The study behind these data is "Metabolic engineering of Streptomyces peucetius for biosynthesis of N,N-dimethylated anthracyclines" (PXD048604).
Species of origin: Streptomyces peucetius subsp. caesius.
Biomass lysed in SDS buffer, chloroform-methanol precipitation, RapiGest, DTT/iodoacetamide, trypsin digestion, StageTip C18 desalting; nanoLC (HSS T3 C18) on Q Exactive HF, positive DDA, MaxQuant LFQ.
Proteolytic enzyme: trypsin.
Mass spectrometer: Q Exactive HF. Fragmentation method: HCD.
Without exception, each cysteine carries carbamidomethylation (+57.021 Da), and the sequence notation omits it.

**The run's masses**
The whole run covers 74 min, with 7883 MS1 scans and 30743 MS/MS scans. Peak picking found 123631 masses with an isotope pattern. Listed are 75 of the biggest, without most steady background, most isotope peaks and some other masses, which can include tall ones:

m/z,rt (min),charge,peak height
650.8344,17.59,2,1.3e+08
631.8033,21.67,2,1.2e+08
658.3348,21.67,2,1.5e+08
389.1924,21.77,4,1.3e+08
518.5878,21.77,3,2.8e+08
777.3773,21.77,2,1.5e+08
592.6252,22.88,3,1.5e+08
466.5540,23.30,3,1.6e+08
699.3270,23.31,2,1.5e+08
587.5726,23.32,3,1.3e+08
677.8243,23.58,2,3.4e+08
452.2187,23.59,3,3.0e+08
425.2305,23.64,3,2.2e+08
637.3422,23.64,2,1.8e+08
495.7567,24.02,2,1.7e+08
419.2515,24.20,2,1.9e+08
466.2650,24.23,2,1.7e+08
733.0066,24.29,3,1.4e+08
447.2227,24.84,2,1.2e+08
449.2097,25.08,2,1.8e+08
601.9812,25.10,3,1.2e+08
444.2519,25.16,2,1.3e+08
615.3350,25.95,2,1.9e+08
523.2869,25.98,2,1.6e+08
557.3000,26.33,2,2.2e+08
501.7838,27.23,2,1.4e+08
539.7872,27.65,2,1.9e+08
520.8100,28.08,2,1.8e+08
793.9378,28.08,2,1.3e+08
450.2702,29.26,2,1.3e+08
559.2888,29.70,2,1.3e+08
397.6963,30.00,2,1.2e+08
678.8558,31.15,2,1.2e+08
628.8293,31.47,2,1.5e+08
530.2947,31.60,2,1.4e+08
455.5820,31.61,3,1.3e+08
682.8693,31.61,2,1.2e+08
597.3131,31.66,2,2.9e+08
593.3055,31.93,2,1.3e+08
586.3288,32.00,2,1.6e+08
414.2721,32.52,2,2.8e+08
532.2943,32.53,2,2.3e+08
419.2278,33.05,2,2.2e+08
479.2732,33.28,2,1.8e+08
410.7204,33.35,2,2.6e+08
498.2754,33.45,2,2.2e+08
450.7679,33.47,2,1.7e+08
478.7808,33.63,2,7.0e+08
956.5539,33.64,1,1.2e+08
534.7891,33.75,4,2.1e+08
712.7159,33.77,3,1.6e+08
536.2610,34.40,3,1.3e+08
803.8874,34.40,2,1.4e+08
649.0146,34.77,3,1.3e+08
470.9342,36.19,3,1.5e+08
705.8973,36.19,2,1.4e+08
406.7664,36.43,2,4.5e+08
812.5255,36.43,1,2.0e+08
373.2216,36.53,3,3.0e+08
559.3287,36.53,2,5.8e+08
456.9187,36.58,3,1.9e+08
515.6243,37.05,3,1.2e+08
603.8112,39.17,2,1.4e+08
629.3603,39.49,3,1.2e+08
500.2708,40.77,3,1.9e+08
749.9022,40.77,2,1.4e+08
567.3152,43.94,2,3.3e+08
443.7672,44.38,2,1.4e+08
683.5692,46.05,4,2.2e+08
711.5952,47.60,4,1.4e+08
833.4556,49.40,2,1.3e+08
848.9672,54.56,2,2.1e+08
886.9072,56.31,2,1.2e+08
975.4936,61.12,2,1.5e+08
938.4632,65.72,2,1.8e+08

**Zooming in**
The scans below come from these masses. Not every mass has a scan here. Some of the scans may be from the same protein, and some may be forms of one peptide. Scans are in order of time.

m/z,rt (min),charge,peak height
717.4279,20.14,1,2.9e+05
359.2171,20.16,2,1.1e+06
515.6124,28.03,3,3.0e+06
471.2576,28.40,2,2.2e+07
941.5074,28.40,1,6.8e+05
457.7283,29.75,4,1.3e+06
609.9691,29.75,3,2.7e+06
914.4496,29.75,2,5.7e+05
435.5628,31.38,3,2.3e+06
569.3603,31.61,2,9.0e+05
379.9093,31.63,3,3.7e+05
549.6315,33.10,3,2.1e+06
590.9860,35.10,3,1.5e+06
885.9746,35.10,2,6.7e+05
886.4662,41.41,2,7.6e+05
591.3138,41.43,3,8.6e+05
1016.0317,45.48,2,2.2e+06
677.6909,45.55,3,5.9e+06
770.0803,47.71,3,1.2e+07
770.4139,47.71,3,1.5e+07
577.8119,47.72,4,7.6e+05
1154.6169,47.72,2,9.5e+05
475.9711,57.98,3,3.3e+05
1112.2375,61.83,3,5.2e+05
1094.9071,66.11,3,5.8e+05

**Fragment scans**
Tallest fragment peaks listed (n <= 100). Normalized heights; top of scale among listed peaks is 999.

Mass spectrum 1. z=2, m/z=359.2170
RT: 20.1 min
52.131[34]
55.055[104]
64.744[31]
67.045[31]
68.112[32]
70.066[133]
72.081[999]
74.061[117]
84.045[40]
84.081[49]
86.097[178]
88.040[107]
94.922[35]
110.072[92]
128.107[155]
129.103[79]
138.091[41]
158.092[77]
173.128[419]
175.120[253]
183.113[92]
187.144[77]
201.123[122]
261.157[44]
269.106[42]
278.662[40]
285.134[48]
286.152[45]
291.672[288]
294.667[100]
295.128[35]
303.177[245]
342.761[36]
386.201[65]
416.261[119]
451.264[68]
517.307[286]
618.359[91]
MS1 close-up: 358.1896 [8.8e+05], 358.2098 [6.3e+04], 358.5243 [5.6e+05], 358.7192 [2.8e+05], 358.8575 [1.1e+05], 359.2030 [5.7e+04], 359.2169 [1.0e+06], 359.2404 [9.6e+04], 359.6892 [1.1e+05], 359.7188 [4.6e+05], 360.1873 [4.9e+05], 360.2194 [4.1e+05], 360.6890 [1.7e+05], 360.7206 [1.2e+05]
Fragment matches:
y1	175.120
y3	303.177
y4	416.261
y5	517.307
y6	618.359
b2	201.123
y1-NH3	158.092
y3-NH3	286.152
b2-H2O	183.113
a2	173.128
imm. V	72.081
imm. T	74.061
imm. L/I	86.097
Rank 1: VTTLGAR (almost certain)

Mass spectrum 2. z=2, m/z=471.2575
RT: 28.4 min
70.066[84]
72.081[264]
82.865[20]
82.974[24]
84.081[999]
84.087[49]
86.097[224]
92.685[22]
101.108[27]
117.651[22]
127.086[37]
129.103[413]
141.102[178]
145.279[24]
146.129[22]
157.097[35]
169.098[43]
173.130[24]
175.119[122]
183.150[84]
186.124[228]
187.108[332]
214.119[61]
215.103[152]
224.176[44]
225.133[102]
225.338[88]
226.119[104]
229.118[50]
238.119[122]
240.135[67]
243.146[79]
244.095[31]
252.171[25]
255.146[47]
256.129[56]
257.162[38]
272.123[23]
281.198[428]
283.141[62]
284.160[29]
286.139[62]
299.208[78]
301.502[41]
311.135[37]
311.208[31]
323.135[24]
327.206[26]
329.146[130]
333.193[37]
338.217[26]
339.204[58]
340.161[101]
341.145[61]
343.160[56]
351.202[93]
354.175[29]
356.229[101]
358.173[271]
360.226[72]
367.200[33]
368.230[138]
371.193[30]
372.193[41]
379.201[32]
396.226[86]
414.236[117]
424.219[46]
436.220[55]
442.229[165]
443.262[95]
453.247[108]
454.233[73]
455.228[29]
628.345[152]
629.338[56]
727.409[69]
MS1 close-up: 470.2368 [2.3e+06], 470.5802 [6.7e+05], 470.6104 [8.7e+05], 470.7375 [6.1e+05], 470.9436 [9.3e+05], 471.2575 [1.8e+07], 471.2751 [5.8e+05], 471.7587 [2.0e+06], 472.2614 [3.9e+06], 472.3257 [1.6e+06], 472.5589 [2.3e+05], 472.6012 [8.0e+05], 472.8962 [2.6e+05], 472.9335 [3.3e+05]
Fragment matches:
y1	175.119
y6	628.345
y7	727.409
b2	215.103
b4	371.193
y3-NH3	358.173
y4-NH3	455.228
a2	187.108
imm. P	70.066
imm. V	72.081
Rank 1: DVVGVPAER (highly likely)

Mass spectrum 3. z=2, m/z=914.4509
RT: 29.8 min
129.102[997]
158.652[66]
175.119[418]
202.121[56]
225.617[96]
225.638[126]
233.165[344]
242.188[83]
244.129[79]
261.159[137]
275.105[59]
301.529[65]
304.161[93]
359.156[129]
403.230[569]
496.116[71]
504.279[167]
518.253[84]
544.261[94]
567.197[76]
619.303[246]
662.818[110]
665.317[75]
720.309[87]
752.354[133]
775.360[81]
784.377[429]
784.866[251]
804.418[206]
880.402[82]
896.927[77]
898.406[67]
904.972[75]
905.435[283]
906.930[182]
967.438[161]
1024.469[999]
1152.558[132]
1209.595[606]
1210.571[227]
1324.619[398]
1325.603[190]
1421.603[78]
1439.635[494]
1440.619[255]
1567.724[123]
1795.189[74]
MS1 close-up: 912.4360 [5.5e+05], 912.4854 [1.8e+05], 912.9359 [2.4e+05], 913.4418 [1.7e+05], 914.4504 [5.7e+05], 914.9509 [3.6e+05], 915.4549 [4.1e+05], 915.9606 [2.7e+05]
Fragment matches:
y1	175.119
y2	304.161
y3	403.230
y4	518.253
y5	665.317
y6	752.354
y7	880.402
y8	967.438
y9	1024.469
y10	1152.558
y11	1209.595
y12	1324.619
y12++	662.818
y13	1439.635
y13++	720.309
y14	1567.724
y14++	784.377
b2	261.159
b4	504.279
b5	619.303
b7	804.418
y13-H2O	1421.603
y14-H2O++	775.360
a2	233.165
prec-H2O++	905.435
int(KD)	244.129
int(KDD)	359.156
Rank 1: FLKDDGKGSQSFDVER (almost certain)

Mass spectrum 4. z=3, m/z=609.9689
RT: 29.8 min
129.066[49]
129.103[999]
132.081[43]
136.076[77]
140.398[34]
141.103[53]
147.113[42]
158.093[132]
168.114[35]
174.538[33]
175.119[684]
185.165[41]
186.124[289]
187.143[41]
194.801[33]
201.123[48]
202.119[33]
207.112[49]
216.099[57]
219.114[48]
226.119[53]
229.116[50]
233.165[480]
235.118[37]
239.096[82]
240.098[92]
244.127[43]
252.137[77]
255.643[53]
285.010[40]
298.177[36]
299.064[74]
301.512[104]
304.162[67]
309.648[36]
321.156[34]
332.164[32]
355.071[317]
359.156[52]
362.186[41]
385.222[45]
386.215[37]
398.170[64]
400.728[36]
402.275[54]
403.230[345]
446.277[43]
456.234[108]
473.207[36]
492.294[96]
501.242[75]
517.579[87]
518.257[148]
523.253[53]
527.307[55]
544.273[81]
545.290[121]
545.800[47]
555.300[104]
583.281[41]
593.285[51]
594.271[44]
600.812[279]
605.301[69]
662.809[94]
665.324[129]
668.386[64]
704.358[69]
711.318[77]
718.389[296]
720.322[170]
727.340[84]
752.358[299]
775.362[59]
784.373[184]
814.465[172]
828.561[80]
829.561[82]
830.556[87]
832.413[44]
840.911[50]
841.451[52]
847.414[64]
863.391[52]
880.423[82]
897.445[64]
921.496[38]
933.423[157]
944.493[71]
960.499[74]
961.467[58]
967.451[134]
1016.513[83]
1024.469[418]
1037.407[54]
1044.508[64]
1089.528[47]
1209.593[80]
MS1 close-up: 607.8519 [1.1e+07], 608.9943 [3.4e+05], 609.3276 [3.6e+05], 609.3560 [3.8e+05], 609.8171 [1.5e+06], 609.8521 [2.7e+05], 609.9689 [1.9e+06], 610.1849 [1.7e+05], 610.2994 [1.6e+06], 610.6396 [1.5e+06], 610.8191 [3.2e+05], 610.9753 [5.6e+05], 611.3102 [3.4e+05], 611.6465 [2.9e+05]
The same neutral mass as scan 3, in a different charge state and at about the same time. Shared peaks include that scan's y5, y6, y8, y9, y11, y12++, y13++ and y14++.
Fragment matches:
y1	175.119
y2	304.162
y3	403.230
y3++	202.119
y4	518.257
y5	665.324
y6	752.358
y7	880.423
y8	967.451
y9	1024.469
y11	1209.593
y11++	605.301
y12++	662.809
y13++	720.322
y14++	784.373
y14+++	523.253
y15++	840.911
y1-NH3	158.093
y3-H2O	385.222
y7-NH3	863.391
y13-H2O++	711.318
y14-H2O++	775.362
y15-NH3++	832.413
b3-H2O++	186.124
b4-NH3++	244.127
a2	233.165
int(VE-CO)	201.123
int(SQ)	216.099
int(VE)	229.116
int(KDD)	359.156
Rank 1: FLKDDGKGSQSFDVER (almost certain)
Likely also present: RGQNVLTQGGDEEALSR, charge 3, m/z 610.64; its peaks: b4 456.234, b5 555.300, b6 668.386, y6 704.358, y9 933.423

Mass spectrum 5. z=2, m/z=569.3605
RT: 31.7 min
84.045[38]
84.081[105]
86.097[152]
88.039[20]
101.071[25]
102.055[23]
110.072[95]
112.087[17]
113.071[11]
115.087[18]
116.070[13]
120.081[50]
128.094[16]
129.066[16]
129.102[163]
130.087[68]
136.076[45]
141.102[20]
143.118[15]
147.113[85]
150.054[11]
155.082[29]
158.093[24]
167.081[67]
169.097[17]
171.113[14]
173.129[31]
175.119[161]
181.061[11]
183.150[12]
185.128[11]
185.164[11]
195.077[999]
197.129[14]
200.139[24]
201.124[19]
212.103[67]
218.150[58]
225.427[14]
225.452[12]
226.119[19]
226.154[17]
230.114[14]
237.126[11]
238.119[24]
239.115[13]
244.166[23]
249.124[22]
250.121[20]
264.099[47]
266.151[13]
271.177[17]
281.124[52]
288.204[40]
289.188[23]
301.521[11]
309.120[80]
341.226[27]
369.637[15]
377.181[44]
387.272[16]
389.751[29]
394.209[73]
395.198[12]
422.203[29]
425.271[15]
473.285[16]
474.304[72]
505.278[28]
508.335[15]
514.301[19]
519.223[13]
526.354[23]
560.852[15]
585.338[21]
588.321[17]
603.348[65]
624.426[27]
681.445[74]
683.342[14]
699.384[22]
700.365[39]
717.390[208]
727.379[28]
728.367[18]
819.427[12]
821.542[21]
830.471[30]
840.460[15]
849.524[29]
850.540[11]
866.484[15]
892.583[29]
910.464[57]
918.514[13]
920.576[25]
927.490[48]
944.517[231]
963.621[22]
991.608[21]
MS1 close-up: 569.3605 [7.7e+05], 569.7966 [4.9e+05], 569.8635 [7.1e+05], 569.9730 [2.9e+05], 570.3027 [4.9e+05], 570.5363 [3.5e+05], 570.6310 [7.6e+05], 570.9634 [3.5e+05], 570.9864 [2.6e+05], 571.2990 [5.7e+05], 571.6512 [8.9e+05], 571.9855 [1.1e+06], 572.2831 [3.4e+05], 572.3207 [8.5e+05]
Fragment matches:
y1	147.113
y2	218.150
y3	289.188
y6	514.301
b3	341.226
b6	624.426
b7	681.445
b8++	389.751
b9	849.524
b9++	425.271
b10	920.576
b11	991.608
y1-H2O	129.102
y1-NH3	130.087
y2-H2O	200.139
y2-NH3	201.124
y3-H2O	271.177
a9	821.542
prec-NH3++	560.852
imm. K-NH3	84.081
imm. L/I	86.097
imm. R-NH3	112.087
Rank 1: RLAALVGPAAAK (highly likely)

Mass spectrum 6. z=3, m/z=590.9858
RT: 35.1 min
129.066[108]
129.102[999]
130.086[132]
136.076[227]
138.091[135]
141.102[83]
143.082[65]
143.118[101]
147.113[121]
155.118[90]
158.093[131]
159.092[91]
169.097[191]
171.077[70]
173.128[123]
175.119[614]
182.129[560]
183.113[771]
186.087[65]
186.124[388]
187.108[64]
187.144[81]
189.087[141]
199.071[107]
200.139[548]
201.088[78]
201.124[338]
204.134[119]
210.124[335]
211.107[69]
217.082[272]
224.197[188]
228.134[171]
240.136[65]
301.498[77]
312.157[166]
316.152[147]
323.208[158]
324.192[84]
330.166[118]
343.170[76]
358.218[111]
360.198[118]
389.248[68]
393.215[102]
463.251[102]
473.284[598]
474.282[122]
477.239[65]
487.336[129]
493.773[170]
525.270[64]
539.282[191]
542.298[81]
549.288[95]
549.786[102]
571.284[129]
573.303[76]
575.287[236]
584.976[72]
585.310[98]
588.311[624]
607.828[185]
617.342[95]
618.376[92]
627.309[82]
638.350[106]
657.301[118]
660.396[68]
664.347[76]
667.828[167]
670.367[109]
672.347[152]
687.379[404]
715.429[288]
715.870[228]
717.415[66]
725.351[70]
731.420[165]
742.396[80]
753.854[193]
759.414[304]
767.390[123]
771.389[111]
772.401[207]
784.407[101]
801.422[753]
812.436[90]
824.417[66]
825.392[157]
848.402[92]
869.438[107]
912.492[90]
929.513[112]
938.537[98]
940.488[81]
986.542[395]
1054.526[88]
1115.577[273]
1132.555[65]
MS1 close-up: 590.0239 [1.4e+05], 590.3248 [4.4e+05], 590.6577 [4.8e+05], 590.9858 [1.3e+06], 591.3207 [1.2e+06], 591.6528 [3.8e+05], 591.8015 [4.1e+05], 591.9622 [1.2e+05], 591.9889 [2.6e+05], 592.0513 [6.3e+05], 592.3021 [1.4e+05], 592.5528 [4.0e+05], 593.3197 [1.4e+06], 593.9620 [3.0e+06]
Fragment matches:
y1	175.119
y3	360.198
y4	473.284
y5	588.311
y6	687.379
y7	801.422
y8	929.513
y9	986.542
y9++	493.773
y10	1115.577
y11++	607.828
y12++	672.347
y13++	715.870
y14++	772.401
b2	228.134
y1-NH3	158.093
y3-NH3	343.170
y5-NH3	571.284
y8-NH3	912.492
y10-H2O++	549.288
y10-NH3++	549.786
b2-H2O	210.124
b2-NH3	211.107
b3-H2O	323.208
b3-NH3	324.192
b5-H2O	539.282
b6-H2O	638.350
b7-H2O	767.390
b8-H2O	824.417
b8-NH3	825.392
a2	200.139
prec-H2O+++	584.976
prec-NH3+++	585.310
int(LS-CO)	173.128
int(LS-H2O)	183.113
int(NA)	186.087
int(GK)	186.124
int(SE-CO)	189.087
int(SE-H2O)	199.071
int(LS)	201.124
int(SE)	217.082
int(LSE-H2O)	312.157
int(SEV)	316.152
int(LSE)	330.166
Rank 1: QVLSEVEGKNVDLNAR (almost certain)

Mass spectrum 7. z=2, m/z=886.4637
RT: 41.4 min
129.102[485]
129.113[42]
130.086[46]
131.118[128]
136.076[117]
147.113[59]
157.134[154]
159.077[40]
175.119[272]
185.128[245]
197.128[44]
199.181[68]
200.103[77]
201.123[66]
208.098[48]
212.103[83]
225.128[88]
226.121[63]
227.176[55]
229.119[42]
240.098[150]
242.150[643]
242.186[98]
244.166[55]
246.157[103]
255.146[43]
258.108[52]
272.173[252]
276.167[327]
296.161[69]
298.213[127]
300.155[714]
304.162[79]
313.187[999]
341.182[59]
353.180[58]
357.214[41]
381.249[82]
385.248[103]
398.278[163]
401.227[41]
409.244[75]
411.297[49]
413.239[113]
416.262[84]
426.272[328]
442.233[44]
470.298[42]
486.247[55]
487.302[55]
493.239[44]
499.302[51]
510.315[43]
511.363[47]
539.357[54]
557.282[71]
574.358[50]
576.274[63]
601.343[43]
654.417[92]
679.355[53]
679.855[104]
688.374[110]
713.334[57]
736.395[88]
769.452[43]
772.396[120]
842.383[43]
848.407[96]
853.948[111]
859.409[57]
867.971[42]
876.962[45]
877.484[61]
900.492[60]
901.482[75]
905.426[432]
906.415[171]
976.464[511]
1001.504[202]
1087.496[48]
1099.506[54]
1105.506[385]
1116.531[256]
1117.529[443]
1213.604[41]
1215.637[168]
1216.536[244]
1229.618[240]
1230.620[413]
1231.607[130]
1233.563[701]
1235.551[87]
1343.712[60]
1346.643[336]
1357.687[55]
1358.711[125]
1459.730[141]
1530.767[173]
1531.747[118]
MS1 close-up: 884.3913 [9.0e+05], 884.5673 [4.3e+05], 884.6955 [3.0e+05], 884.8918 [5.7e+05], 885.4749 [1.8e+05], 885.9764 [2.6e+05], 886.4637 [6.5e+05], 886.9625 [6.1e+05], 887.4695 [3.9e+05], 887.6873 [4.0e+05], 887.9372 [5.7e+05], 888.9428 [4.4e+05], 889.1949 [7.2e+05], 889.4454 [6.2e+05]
Fragment matches:
y1	175.119
y2	246.157
y4	416.262
y5	487.302
y6	601.343
y7	688.374
y8	848.407
y9	905.426
y10	976.464
y11	1105.506
y12	1233.563
y13	1346.643
y14	1459.730
y15	1530.767
b2	242.150
b3	313.187
b4	426.272
b5	539.357
y11-H2O	1087.496
y12-NH3	1216.536
b3-NH3	296.161
b4-NH3	409.244
a4	398.278
a5	511.363
int(AL-CO)	157.134
int(AL)	185.128
int(LI-CO)	199.181
int(QA)	200.103
int(LI)	227.176
int(QE-H2O)	240.098
int(QE)	258.108
int(ALI)	298.213
int(IQEA)	442.233
imm. R	129.113
Rank 1: LQALIQEAGCSNAGLAR (almost certain)

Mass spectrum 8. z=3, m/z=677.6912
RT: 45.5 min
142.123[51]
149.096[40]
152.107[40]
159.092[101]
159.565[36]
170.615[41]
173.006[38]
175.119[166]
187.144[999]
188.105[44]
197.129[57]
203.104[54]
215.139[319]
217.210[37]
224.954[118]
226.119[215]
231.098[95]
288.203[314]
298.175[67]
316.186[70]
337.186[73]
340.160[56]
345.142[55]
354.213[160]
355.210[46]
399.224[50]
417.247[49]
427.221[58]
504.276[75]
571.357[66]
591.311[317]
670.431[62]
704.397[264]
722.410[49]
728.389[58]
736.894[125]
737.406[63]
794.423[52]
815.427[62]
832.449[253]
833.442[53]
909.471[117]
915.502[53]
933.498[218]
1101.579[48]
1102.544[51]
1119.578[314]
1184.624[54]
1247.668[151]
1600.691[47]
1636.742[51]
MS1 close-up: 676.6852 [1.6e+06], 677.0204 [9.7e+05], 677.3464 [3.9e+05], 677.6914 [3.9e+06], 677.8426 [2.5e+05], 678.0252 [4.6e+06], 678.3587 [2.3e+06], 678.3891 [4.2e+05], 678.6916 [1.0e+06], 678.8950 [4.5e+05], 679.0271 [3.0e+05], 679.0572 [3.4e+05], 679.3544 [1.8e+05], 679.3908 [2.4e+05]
Fragment matches:
y1	175.119
y2	288.203
y3	417.247
y4	504.276
y5	591.311
y6	704.397
y7	832.449
y8	933.498
y9	1119.578
y10	1247.668
y12++	736.894
b2	215.139
b3	316.186
y7-NH3	815.427
y8-H2O	915.502
y9-H2O	1101.579
y9-NH3	1102.544
y12-NH3++	728.389
b2-H2O	197.129
b3-H2O	298.175
b4-H2O	427.221
a2	187.144
int(TE-CO)	203.104
int(PQ)	226.119
int(TE)	231.098
int(NPQ)	340.160
int(TEN)	345.142
int(PQK)	354.213
imm. W	159.092
Rank 1: TLTENPQKWTQLSSEIR (almost certain)

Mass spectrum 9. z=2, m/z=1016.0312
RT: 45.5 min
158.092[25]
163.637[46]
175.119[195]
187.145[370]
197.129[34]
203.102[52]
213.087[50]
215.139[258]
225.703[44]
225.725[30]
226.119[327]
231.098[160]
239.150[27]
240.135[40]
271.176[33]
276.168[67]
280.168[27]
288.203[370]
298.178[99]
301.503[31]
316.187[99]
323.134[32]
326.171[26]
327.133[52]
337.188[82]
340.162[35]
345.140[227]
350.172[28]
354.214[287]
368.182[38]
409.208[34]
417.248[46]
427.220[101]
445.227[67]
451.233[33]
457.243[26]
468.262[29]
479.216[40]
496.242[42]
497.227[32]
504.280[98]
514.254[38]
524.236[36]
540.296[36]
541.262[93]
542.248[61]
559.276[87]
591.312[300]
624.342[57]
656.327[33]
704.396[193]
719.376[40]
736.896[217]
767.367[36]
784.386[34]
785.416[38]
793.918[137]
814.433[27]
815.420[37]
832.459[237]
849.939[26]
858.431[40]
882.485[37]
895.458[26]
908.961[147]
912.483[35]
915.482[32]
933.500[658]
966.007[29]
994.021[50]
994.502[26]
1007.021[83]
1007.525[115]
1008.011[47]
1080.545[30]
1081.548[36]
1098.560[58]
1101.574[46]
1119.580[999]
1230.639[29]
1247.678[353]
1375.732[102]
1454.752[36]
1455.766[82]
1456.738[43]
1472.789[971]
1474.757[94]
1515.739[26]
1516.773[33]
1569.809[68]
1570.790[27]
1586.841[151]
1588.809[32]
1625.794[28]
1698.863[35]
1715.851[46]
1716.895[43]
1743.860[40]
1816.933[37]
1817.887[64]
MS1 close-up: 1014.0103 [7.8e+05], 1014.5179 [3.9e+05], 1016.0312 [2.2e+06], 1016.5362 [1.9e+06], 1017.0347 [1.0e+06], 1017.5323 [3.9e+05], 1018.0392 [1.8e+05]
The same neutral mass as scan 8, in a different charge state and at about the same time. The peaks in common include that scan's y4, y5, y6, y7, y8, y9, y10 and y12++.
Fragment matches:
y1	175.119
y2	288.203
y3	417.248
y4	504.280
y5	591.312
y6	704.396
y7	832.459
y8	933.500
y9	1119.580
y10	1247.678
y10++	624.342
y11	1375.732
y12	1472.789
y12++	736.896
y13	1586.841
y13++	793.918
y14	1715.851
y14++	858.431
y15	1816.933
y15++	908.961
b2	215.139
b3	316.187
b4	445.227
b5	559.276
b6	656.327
b7	784.386
b8	912.483
b9	1098.560
b15	1743.860
y1-NH3	158.092
y2-NH3	271.176
y7-H2O	814.433
y7-NH3	815.420
y8-H2O	915.482
y9-H2O	1101.574
y10-NH3	1230.639
y12-NH3	1455.766
y13-NH3	1569.809
y13-NH3++	785.416
y14-NH3	1698.863
y14-NH3++	849.939
b2-H2O	197.129
b3-H2O	298.178
b4-H2O	427.220
b5-H2O	541.262
b5-NH3	542.248
b7-NH3	767.367
b8-NH3	895.458
b9-H2O	1080.545
b9-NH3	1081.548
a2	187.145
prec-H2O++	1007.021
prec-NH3++	1007.525
int(TE-CO)	203.102
int(TE-H2O)	213.087
int(PQ)	226.119
int(TE)	231.098
int(TEN-H2O)	327.133
int(NPQ)	340.162
int(TEN)	345.140
int(PQK)	354.214
int(PQKW)	540.296
Rank 1: TLTENPQKWTQLSSEIR (almost certain)

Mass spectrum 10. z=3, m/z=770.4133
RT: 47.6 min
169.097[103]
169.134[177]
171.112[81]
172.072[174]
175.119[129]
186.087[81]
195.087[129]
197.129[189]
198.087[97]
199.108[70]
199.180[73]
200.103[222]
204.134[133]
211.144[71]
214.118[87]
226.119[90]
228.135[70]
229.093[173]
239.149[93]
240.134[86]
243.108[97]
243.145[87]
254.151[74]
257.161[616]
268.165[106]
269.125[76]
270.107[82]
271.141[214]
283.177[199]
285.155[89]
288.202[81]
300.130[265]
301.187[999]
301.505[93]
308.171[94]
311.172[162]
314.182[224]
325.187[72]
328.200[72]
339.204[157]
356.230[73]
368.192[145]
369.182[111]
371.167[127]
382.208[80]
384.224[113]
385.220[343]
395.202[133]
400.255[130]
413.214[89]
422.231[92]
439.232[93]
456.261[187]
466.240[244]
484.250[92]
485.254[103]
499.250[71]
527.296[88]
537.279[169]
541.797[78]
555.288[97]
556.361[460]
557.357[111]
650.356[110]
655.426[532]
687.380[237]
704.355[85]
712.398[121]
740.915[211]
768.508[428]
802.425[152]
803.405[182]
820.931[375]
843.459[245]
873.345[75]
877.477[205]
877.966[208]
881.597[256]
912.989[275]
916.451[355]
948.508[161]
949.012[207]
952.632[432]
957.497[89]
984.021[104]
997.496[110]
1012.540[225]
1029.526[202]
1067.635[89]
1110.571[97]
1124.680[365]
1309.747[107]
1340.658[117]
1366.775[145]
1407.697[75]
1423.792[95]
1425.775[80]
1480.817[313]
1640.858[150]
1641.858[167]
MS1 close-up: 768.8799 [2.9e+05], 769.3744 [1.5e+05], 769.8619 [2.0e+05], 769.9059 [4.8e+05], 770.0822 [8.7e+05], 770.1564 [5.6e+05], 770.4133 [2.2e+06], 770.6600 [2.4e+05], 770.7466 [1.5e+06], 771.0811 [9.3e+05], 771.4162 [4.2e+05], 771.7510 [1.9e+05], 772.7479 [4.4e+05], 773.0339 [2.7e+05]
Fragment matches:
y2	204.134
y3	301.187
y4	400.255
y5	556.361
y6	655.426
y7	768.508
y8	881.597
y9	952.632
y11	1124.680
y13	1309.747
y14	1366.775
y15	1423.792
y15++	712.398
y16	1480.817
y16++	740.915
y17	1640.858
y17++	820.931
y18++	877.477
y19++	912.989
y20++	948.508
y21++	984.021
y22++	1012.540
b3	172.072
b4	285.155
b6	413.214
b7	484.250
b8	555.288
y3-H2O	283.177
b6-H2O	395.202
b7-H2O	466.240
b8-H2O	537.279
b9-H2O	650.356
a4	257.161
a6	385.220
a8	527.296
int(VP-CO)	169.134
int(GI)	171.112
int(GQ)	186.087
int(VP)	197.129
int(GAA)	200.103
int(AAA)	214.118
int(GGI)	228.135
int(GGGG)	229.093
int(GGQ)	243.108
int(VPG)	254.151
int(GAAA)	271.141
int(GGGQ)	300.130
y20++ iso1	949.012
y17 iso1	1641.858
Rank 1: GGGIGAAALCGGGGQGDALIVRVPGK at M+1 (almost certain)

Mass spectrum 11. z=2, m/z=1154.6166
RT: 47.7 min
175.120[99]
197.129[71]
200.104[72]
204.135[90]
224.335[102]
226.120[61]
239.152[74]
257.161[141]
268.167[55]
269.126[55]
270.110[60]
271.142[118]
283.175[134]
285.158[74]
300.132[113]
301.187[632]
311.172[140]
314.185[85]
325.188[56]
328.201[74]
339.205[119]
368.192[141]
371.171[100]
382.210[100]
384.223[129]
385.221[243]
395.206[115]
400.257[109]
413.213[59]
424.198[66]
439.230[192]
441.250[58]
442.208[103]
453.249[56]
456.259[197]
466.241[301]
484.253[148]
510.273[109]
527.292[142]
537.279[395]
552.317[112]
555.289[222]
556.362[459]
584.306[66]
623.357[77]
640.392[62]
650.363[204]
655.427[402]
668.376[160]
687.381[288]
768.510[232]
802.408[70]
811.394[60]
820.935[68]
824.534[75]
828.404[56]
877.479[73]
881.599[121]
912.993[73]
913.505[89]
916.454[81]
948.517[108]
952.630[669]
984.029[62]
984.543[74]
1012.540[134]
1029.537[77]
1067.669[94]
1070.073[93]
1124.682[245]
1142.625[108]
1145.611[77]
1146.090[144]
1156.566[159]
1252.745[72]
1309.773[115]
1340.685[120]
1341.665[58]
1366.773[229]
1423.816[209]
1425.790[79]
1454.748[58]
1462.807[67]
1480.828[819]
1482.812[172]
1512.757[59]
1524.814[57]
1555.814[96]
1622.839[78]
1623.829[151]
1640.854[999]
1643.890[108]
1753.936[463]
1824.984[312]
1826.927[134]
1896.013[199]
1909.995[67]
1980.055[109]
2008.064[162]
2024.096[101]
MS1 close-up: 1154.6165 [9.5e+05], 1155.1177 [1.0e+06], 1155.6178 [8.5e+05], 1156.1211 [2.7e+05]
Fragment matches:
y2	204.135
y3	301.187
y4	400.257
y5	556.362
y6	655.427
y7	768.510
y8	881.599
y9	952.630
y10	1067.669
y11	1124.682
y12	1252.745
y13	1309.773
y14	1366.773
y15	1423.816
y16	1480.828
y17	1640.854
y17++	820.935
y18	1753.936
y18++	877.479
y19	1824.984
y19++	912.993
y20	1896.013
y20++	948.517
y21++	984.029
y22	2024.096
y22++	1012.540
b4	285.158
b6	413.213
b7	484.253
b8	555.289
b9	668.376
b10	828.404
b23	2008.064
y3-H2O	283.175
y16-H2O	1462.807
y17-H2O	1622.839
y17-NH3	1623.829
b6-H2O	395.206
b7-H2O	466.241
b8-H2O	537.279
b9-H2O	650.363
a4	257.161
a6	385.221
a7	456.259
a8	527.292
a23	1980.055
prec-H2O++	1145.611
prec-NH3++	1146.090
int(VP)	197.129
int(GAA)	200.104
int(GAAA)	271.142
int(GGGQ)	300.132
Rank 1: GGGIGAAALCGGGGQGDALIVRVPGK (almost certain)

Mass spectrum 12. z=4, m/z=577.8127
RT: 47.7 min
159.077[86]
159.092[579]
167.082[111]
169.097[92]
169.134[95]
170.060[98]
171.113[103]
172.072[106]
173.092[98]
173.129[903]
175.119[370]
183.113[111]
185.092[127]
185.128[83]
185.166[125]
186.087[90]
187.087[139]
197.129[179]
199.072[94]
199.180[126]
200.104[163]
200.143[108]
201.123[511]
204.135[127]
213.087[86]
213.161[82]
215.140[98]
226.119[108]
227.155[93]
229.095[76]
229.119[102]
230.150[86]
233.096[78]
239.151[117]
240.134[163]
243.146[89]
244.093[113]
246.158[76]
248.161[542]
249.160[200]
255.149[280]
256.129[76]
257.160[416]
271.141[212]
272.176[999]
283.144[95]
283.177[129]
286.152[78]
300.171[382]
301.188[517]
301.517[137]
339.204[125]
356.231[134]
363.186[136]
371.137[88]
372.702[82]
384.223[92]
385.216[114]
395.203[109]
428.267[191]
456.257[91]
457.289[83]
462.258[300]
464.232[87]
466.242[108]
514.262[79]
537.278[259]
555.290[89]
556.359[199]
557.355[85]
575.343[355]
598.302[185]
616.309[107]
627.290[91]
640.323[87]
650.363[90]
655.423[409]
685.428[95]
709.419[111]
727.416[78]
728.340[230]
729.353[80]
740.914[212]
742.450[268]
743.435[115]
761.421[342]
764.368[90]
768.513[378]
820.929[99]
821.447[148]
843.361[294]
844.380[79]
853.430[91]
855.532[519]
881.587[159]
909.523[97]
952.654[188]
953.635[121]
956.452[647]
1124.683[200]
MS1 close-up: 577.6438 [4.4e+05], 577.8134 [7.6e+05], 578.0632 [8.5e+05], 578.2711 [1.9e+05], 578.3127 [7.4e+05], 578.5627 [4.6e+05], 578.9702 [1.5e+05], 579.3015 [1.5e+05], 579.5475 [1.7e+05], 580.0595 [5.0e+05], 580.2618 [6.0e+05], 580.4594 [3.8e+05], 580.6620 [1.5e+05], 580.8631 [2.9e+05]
The same neutral mass as scan 11, in a different charge state and at about the same time. Shared peaks include scan 11's y2, y3, y5, y6, y7, y8, y11 and y17++.
Fragment matches:
y2	204.135
y3	301.188
y5	556.359
y6	655.423
y7	768.513
y8	881.587
y11	1124.683
y14+++	456.257
y16++	740.914
y17++	820.929
b3	172.072
b8	555.290
y3-H2O	283.177
b6-H2O	395.203
b7-H2O	466.242
b8-H2O	537.278
b9-H2O	650.363
Rank 1: GGGIGAAALCGGGGQGDALIVRVPGK (highly likely)
Likely also present: EMQKVPSAVWIVDTK, charge 3, m/z 577.65; its peaks: y2 248.161, y3 363.186, y4 462.258, y5 575.343, b5 616.309, y6 761.421

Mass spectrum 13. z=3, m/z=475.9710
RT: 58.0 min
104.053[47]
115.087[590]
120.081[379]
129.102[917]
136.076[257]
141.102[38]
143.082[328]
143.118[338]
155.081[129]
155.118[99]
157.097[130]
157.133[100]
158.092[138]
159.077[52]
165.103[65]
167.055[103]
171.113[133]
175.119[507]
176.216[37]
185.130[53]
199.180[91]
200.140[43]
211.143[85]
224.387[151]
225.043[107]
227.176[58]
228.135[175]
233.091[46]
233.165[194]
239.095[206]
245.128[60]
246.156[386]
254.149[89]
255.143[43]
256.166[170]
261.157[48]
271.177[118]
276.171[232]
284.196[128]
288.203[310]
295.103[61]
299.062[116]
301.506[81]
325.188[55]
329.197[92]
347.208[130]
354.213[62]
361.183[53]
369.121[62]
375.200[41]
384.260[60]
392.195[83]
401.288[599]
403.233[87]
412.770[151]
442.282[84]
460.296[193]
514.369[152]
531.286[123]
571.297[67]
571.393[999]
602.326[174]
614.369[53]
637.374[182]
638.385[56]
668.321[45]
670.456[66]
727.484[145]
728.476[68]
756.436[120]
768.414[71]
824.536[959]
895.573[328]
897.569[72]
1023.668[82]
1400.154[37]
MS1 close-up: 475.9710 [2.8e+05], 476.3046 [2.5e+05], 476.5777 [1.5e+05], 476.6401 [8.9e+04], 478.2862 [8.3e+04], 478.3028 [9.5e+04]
Fragment matches:
y1	175.119
y2	288.203
y3	401.288
y4	514.369
y5	571.393
y6	670.456
y7	727.484
y8	824.536
y8++	412.770
y9	895.573
y10	1023.668
b2	143.082
b3	256.166
b4	403.233
b8	756.436
y1-NH3	158.092
y2-NH3	271.177
y3-NH3	384.260
a2	115.087
int(GV-CO)	129.102
int(GL-CO)	143.118
int(PG)	155.081
int(GV)	157.097
int(AL-CO)	157.133
int(GL)	171.113
int(AL)	185.130
int(LL-CO)	199.180
int(KA)	200.140
int(LL)	227.176
int(LF-CO)	233.165
int(PGV)	254.149
int(LF)	261.157
int(FK)	276.171
int(GLL)	284.196
int(APGV)	325.188
int(FKA)	347.208
int(KAPG)	354.213
imm. F	120.081
Rank 1: AALFKAPGVGLLLR (almost certain)

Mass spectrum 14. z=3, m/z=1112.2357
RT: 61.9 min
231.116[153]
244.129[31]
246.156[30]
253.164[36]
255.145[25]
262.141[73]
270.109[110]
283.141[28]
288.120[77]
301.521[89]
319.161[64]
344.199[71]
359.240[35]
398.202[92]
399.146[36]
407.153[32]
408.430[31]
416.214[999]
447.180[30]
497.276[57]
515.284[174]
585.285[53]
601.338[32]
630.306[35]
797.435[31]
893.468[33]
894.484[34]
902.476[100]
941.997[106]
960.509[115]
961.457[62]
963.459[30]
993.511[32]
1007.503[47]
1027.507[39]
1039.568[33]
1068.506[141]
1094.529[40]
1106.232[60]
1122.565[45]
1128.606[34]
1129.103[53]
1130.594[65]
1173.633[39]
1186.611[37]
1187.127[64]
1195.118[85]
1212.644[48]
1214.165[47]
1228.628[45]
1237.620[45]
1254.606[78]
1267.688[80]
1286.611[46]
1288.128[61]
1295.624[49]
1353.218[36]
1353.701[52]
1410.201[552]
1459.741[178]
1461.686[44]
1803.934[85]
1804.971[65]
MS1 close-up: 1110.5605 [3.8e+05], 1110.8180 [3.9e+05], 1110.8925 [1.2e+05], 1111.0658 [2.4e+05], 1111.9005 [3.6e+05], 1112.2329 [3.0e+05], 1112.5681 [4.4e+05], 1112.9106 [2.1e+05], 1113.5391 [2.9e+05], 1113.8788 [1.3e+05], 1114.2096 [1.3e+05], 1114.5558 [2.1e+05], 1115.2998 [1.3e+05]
Fragment matches: no assignments
Rank 1: not identified

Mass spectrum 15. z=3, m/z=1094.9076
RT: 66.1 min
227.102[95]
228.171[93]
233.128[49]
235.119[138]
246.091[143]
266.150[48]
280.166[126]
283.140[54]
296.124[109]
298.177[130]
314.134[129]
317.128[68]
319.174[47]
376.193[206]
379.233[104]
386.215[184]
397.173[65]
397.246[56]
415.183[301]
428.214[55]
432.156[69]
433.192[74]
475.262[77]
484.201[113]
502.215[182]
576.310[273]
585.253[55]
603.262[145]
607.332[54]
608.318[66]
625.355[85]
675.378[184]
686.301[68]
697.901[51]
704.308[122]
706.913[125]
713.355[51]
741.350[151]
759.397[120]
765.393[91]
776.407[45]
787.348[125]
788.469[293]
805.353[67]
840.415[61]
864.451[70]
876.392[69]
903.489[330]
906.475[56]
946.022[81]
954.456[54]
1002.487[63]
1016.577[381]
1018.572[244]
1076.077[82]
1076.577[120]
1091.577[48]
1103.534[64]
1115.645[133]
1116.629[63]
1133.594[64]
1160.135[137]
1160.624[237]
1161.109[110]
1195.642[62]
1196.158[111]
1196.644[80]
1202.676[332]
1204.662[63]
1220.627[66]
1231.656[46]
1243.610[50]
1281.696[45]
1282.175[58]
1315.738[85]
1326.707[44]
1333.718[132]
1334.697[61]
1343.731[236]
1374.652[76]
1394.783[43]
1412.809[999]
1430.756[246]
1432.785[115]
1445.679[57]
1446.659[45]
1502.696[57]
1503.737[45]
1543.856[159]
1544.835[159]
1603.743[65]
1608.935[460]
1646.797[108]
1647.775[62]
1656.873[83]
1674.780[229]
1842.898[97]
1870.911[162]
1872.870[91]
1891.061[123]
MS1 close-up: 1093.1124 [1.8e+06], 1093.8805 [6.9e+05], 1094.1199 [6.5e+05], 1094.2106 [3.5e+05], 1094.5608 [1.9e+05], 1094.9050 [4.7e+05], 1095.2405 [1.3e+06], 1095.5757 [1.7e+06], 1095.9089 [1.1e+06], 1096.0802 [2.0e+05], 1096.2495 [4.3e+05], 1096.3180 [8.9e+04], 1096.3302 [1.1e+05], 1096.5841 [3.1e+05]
Fragment matches:
y3	319.174
y4	376.193
y5	475.262
y6	576.310
y7	675.378
y8	788.469
y9	903.489
y10	1016.577
y11	1115.645
y12	1202.676
y14	1412.809
y14++	706.913
y16	1608.935
b2	246.091
b3	317.128
b4	432.156
b13	1374.652
b14	1445.679
b15	1502.696
b16	1603.743
b17	1674.780
b19	1870.911
y8-NH3++	386.215
y14-H2O	1394.783
y14-H2O++	697.901
y20-H2O	1891.061
a19	1842.898
int(PLS-H2O)	280.166
int(PLS)	298.177
int(VPLS)	397.246
int(PLSVLD)	625.355
Rank 1: MNADTVDEIRGTAAGTAPVPLSVLDLVTVGSGR (almost certain)

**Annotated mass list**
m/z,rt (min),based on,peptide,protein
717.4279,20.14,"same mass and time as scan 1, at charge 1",VTTLGAR,Carbohydrate kinase family protein (A0ABY6I3Y2)
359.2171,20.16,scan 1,VTTLGAR,Carbohydrate kinase family protein (A0ABY6I3Y2)
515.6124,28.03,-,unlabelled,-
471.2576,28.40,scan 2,DVVGVPAER,-
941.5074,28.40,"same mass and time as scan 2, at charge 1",DVVGVPAER,-
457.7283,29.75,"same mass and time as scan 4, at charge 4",FLKDDGKGSQSFDVER,-
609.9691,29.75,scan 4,FLKDDGKGSQSFDVER,-
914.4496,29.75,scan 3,FLKDDGKGSQSFDVER,-
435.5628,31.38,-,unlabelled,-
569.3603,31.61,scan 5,RLAALVGPAAAK,-
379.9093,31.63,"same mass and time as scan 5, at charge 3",RLAALVGPAAAK,-
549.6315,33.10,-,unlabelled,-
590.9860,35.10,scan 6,QVLSEVEGKNVDLNAR,-
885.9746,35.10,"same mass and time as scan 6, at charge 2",QVLSEVEGKNVDLNAR,-
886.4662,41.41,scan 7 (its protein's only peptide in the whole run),LQALIQEAGCSNAGLAR,Transcriptional regulator (A0ABY6I717) (rests on one peptide)
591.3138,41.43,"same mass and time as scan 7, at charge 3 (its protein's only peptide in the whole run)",LQALIQEAGCSNAGLAR,Transcriptional regulator (A0ABY6I717) (rests on one peptide)
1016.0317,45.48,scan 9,TLTENPQKWTQLSSEIR,-
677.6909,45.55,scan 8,TLTENPQKWTQLSSEIR,-
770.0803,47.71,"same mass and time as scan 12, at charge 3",GGGIGAAALCGGGGQGDALIVRVPGK,-
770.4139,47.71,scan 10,GGGIGAAALCGGGGQGDALIVRVPGK at M+1,-
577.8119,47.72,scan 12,GGGIGAAALCGGGGQGDALIVRVPGK,-
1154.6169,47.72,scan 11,GGGIGAAALCGGGGQGDALIVRVPGK,-
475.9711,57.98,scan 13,AALFKAPGVGLLLR,-
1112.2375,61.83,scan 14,unlabelled,-
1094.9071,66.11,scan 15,MNADTVDEIRGTAAGTAPVPLSVLDLVTVGSGR,-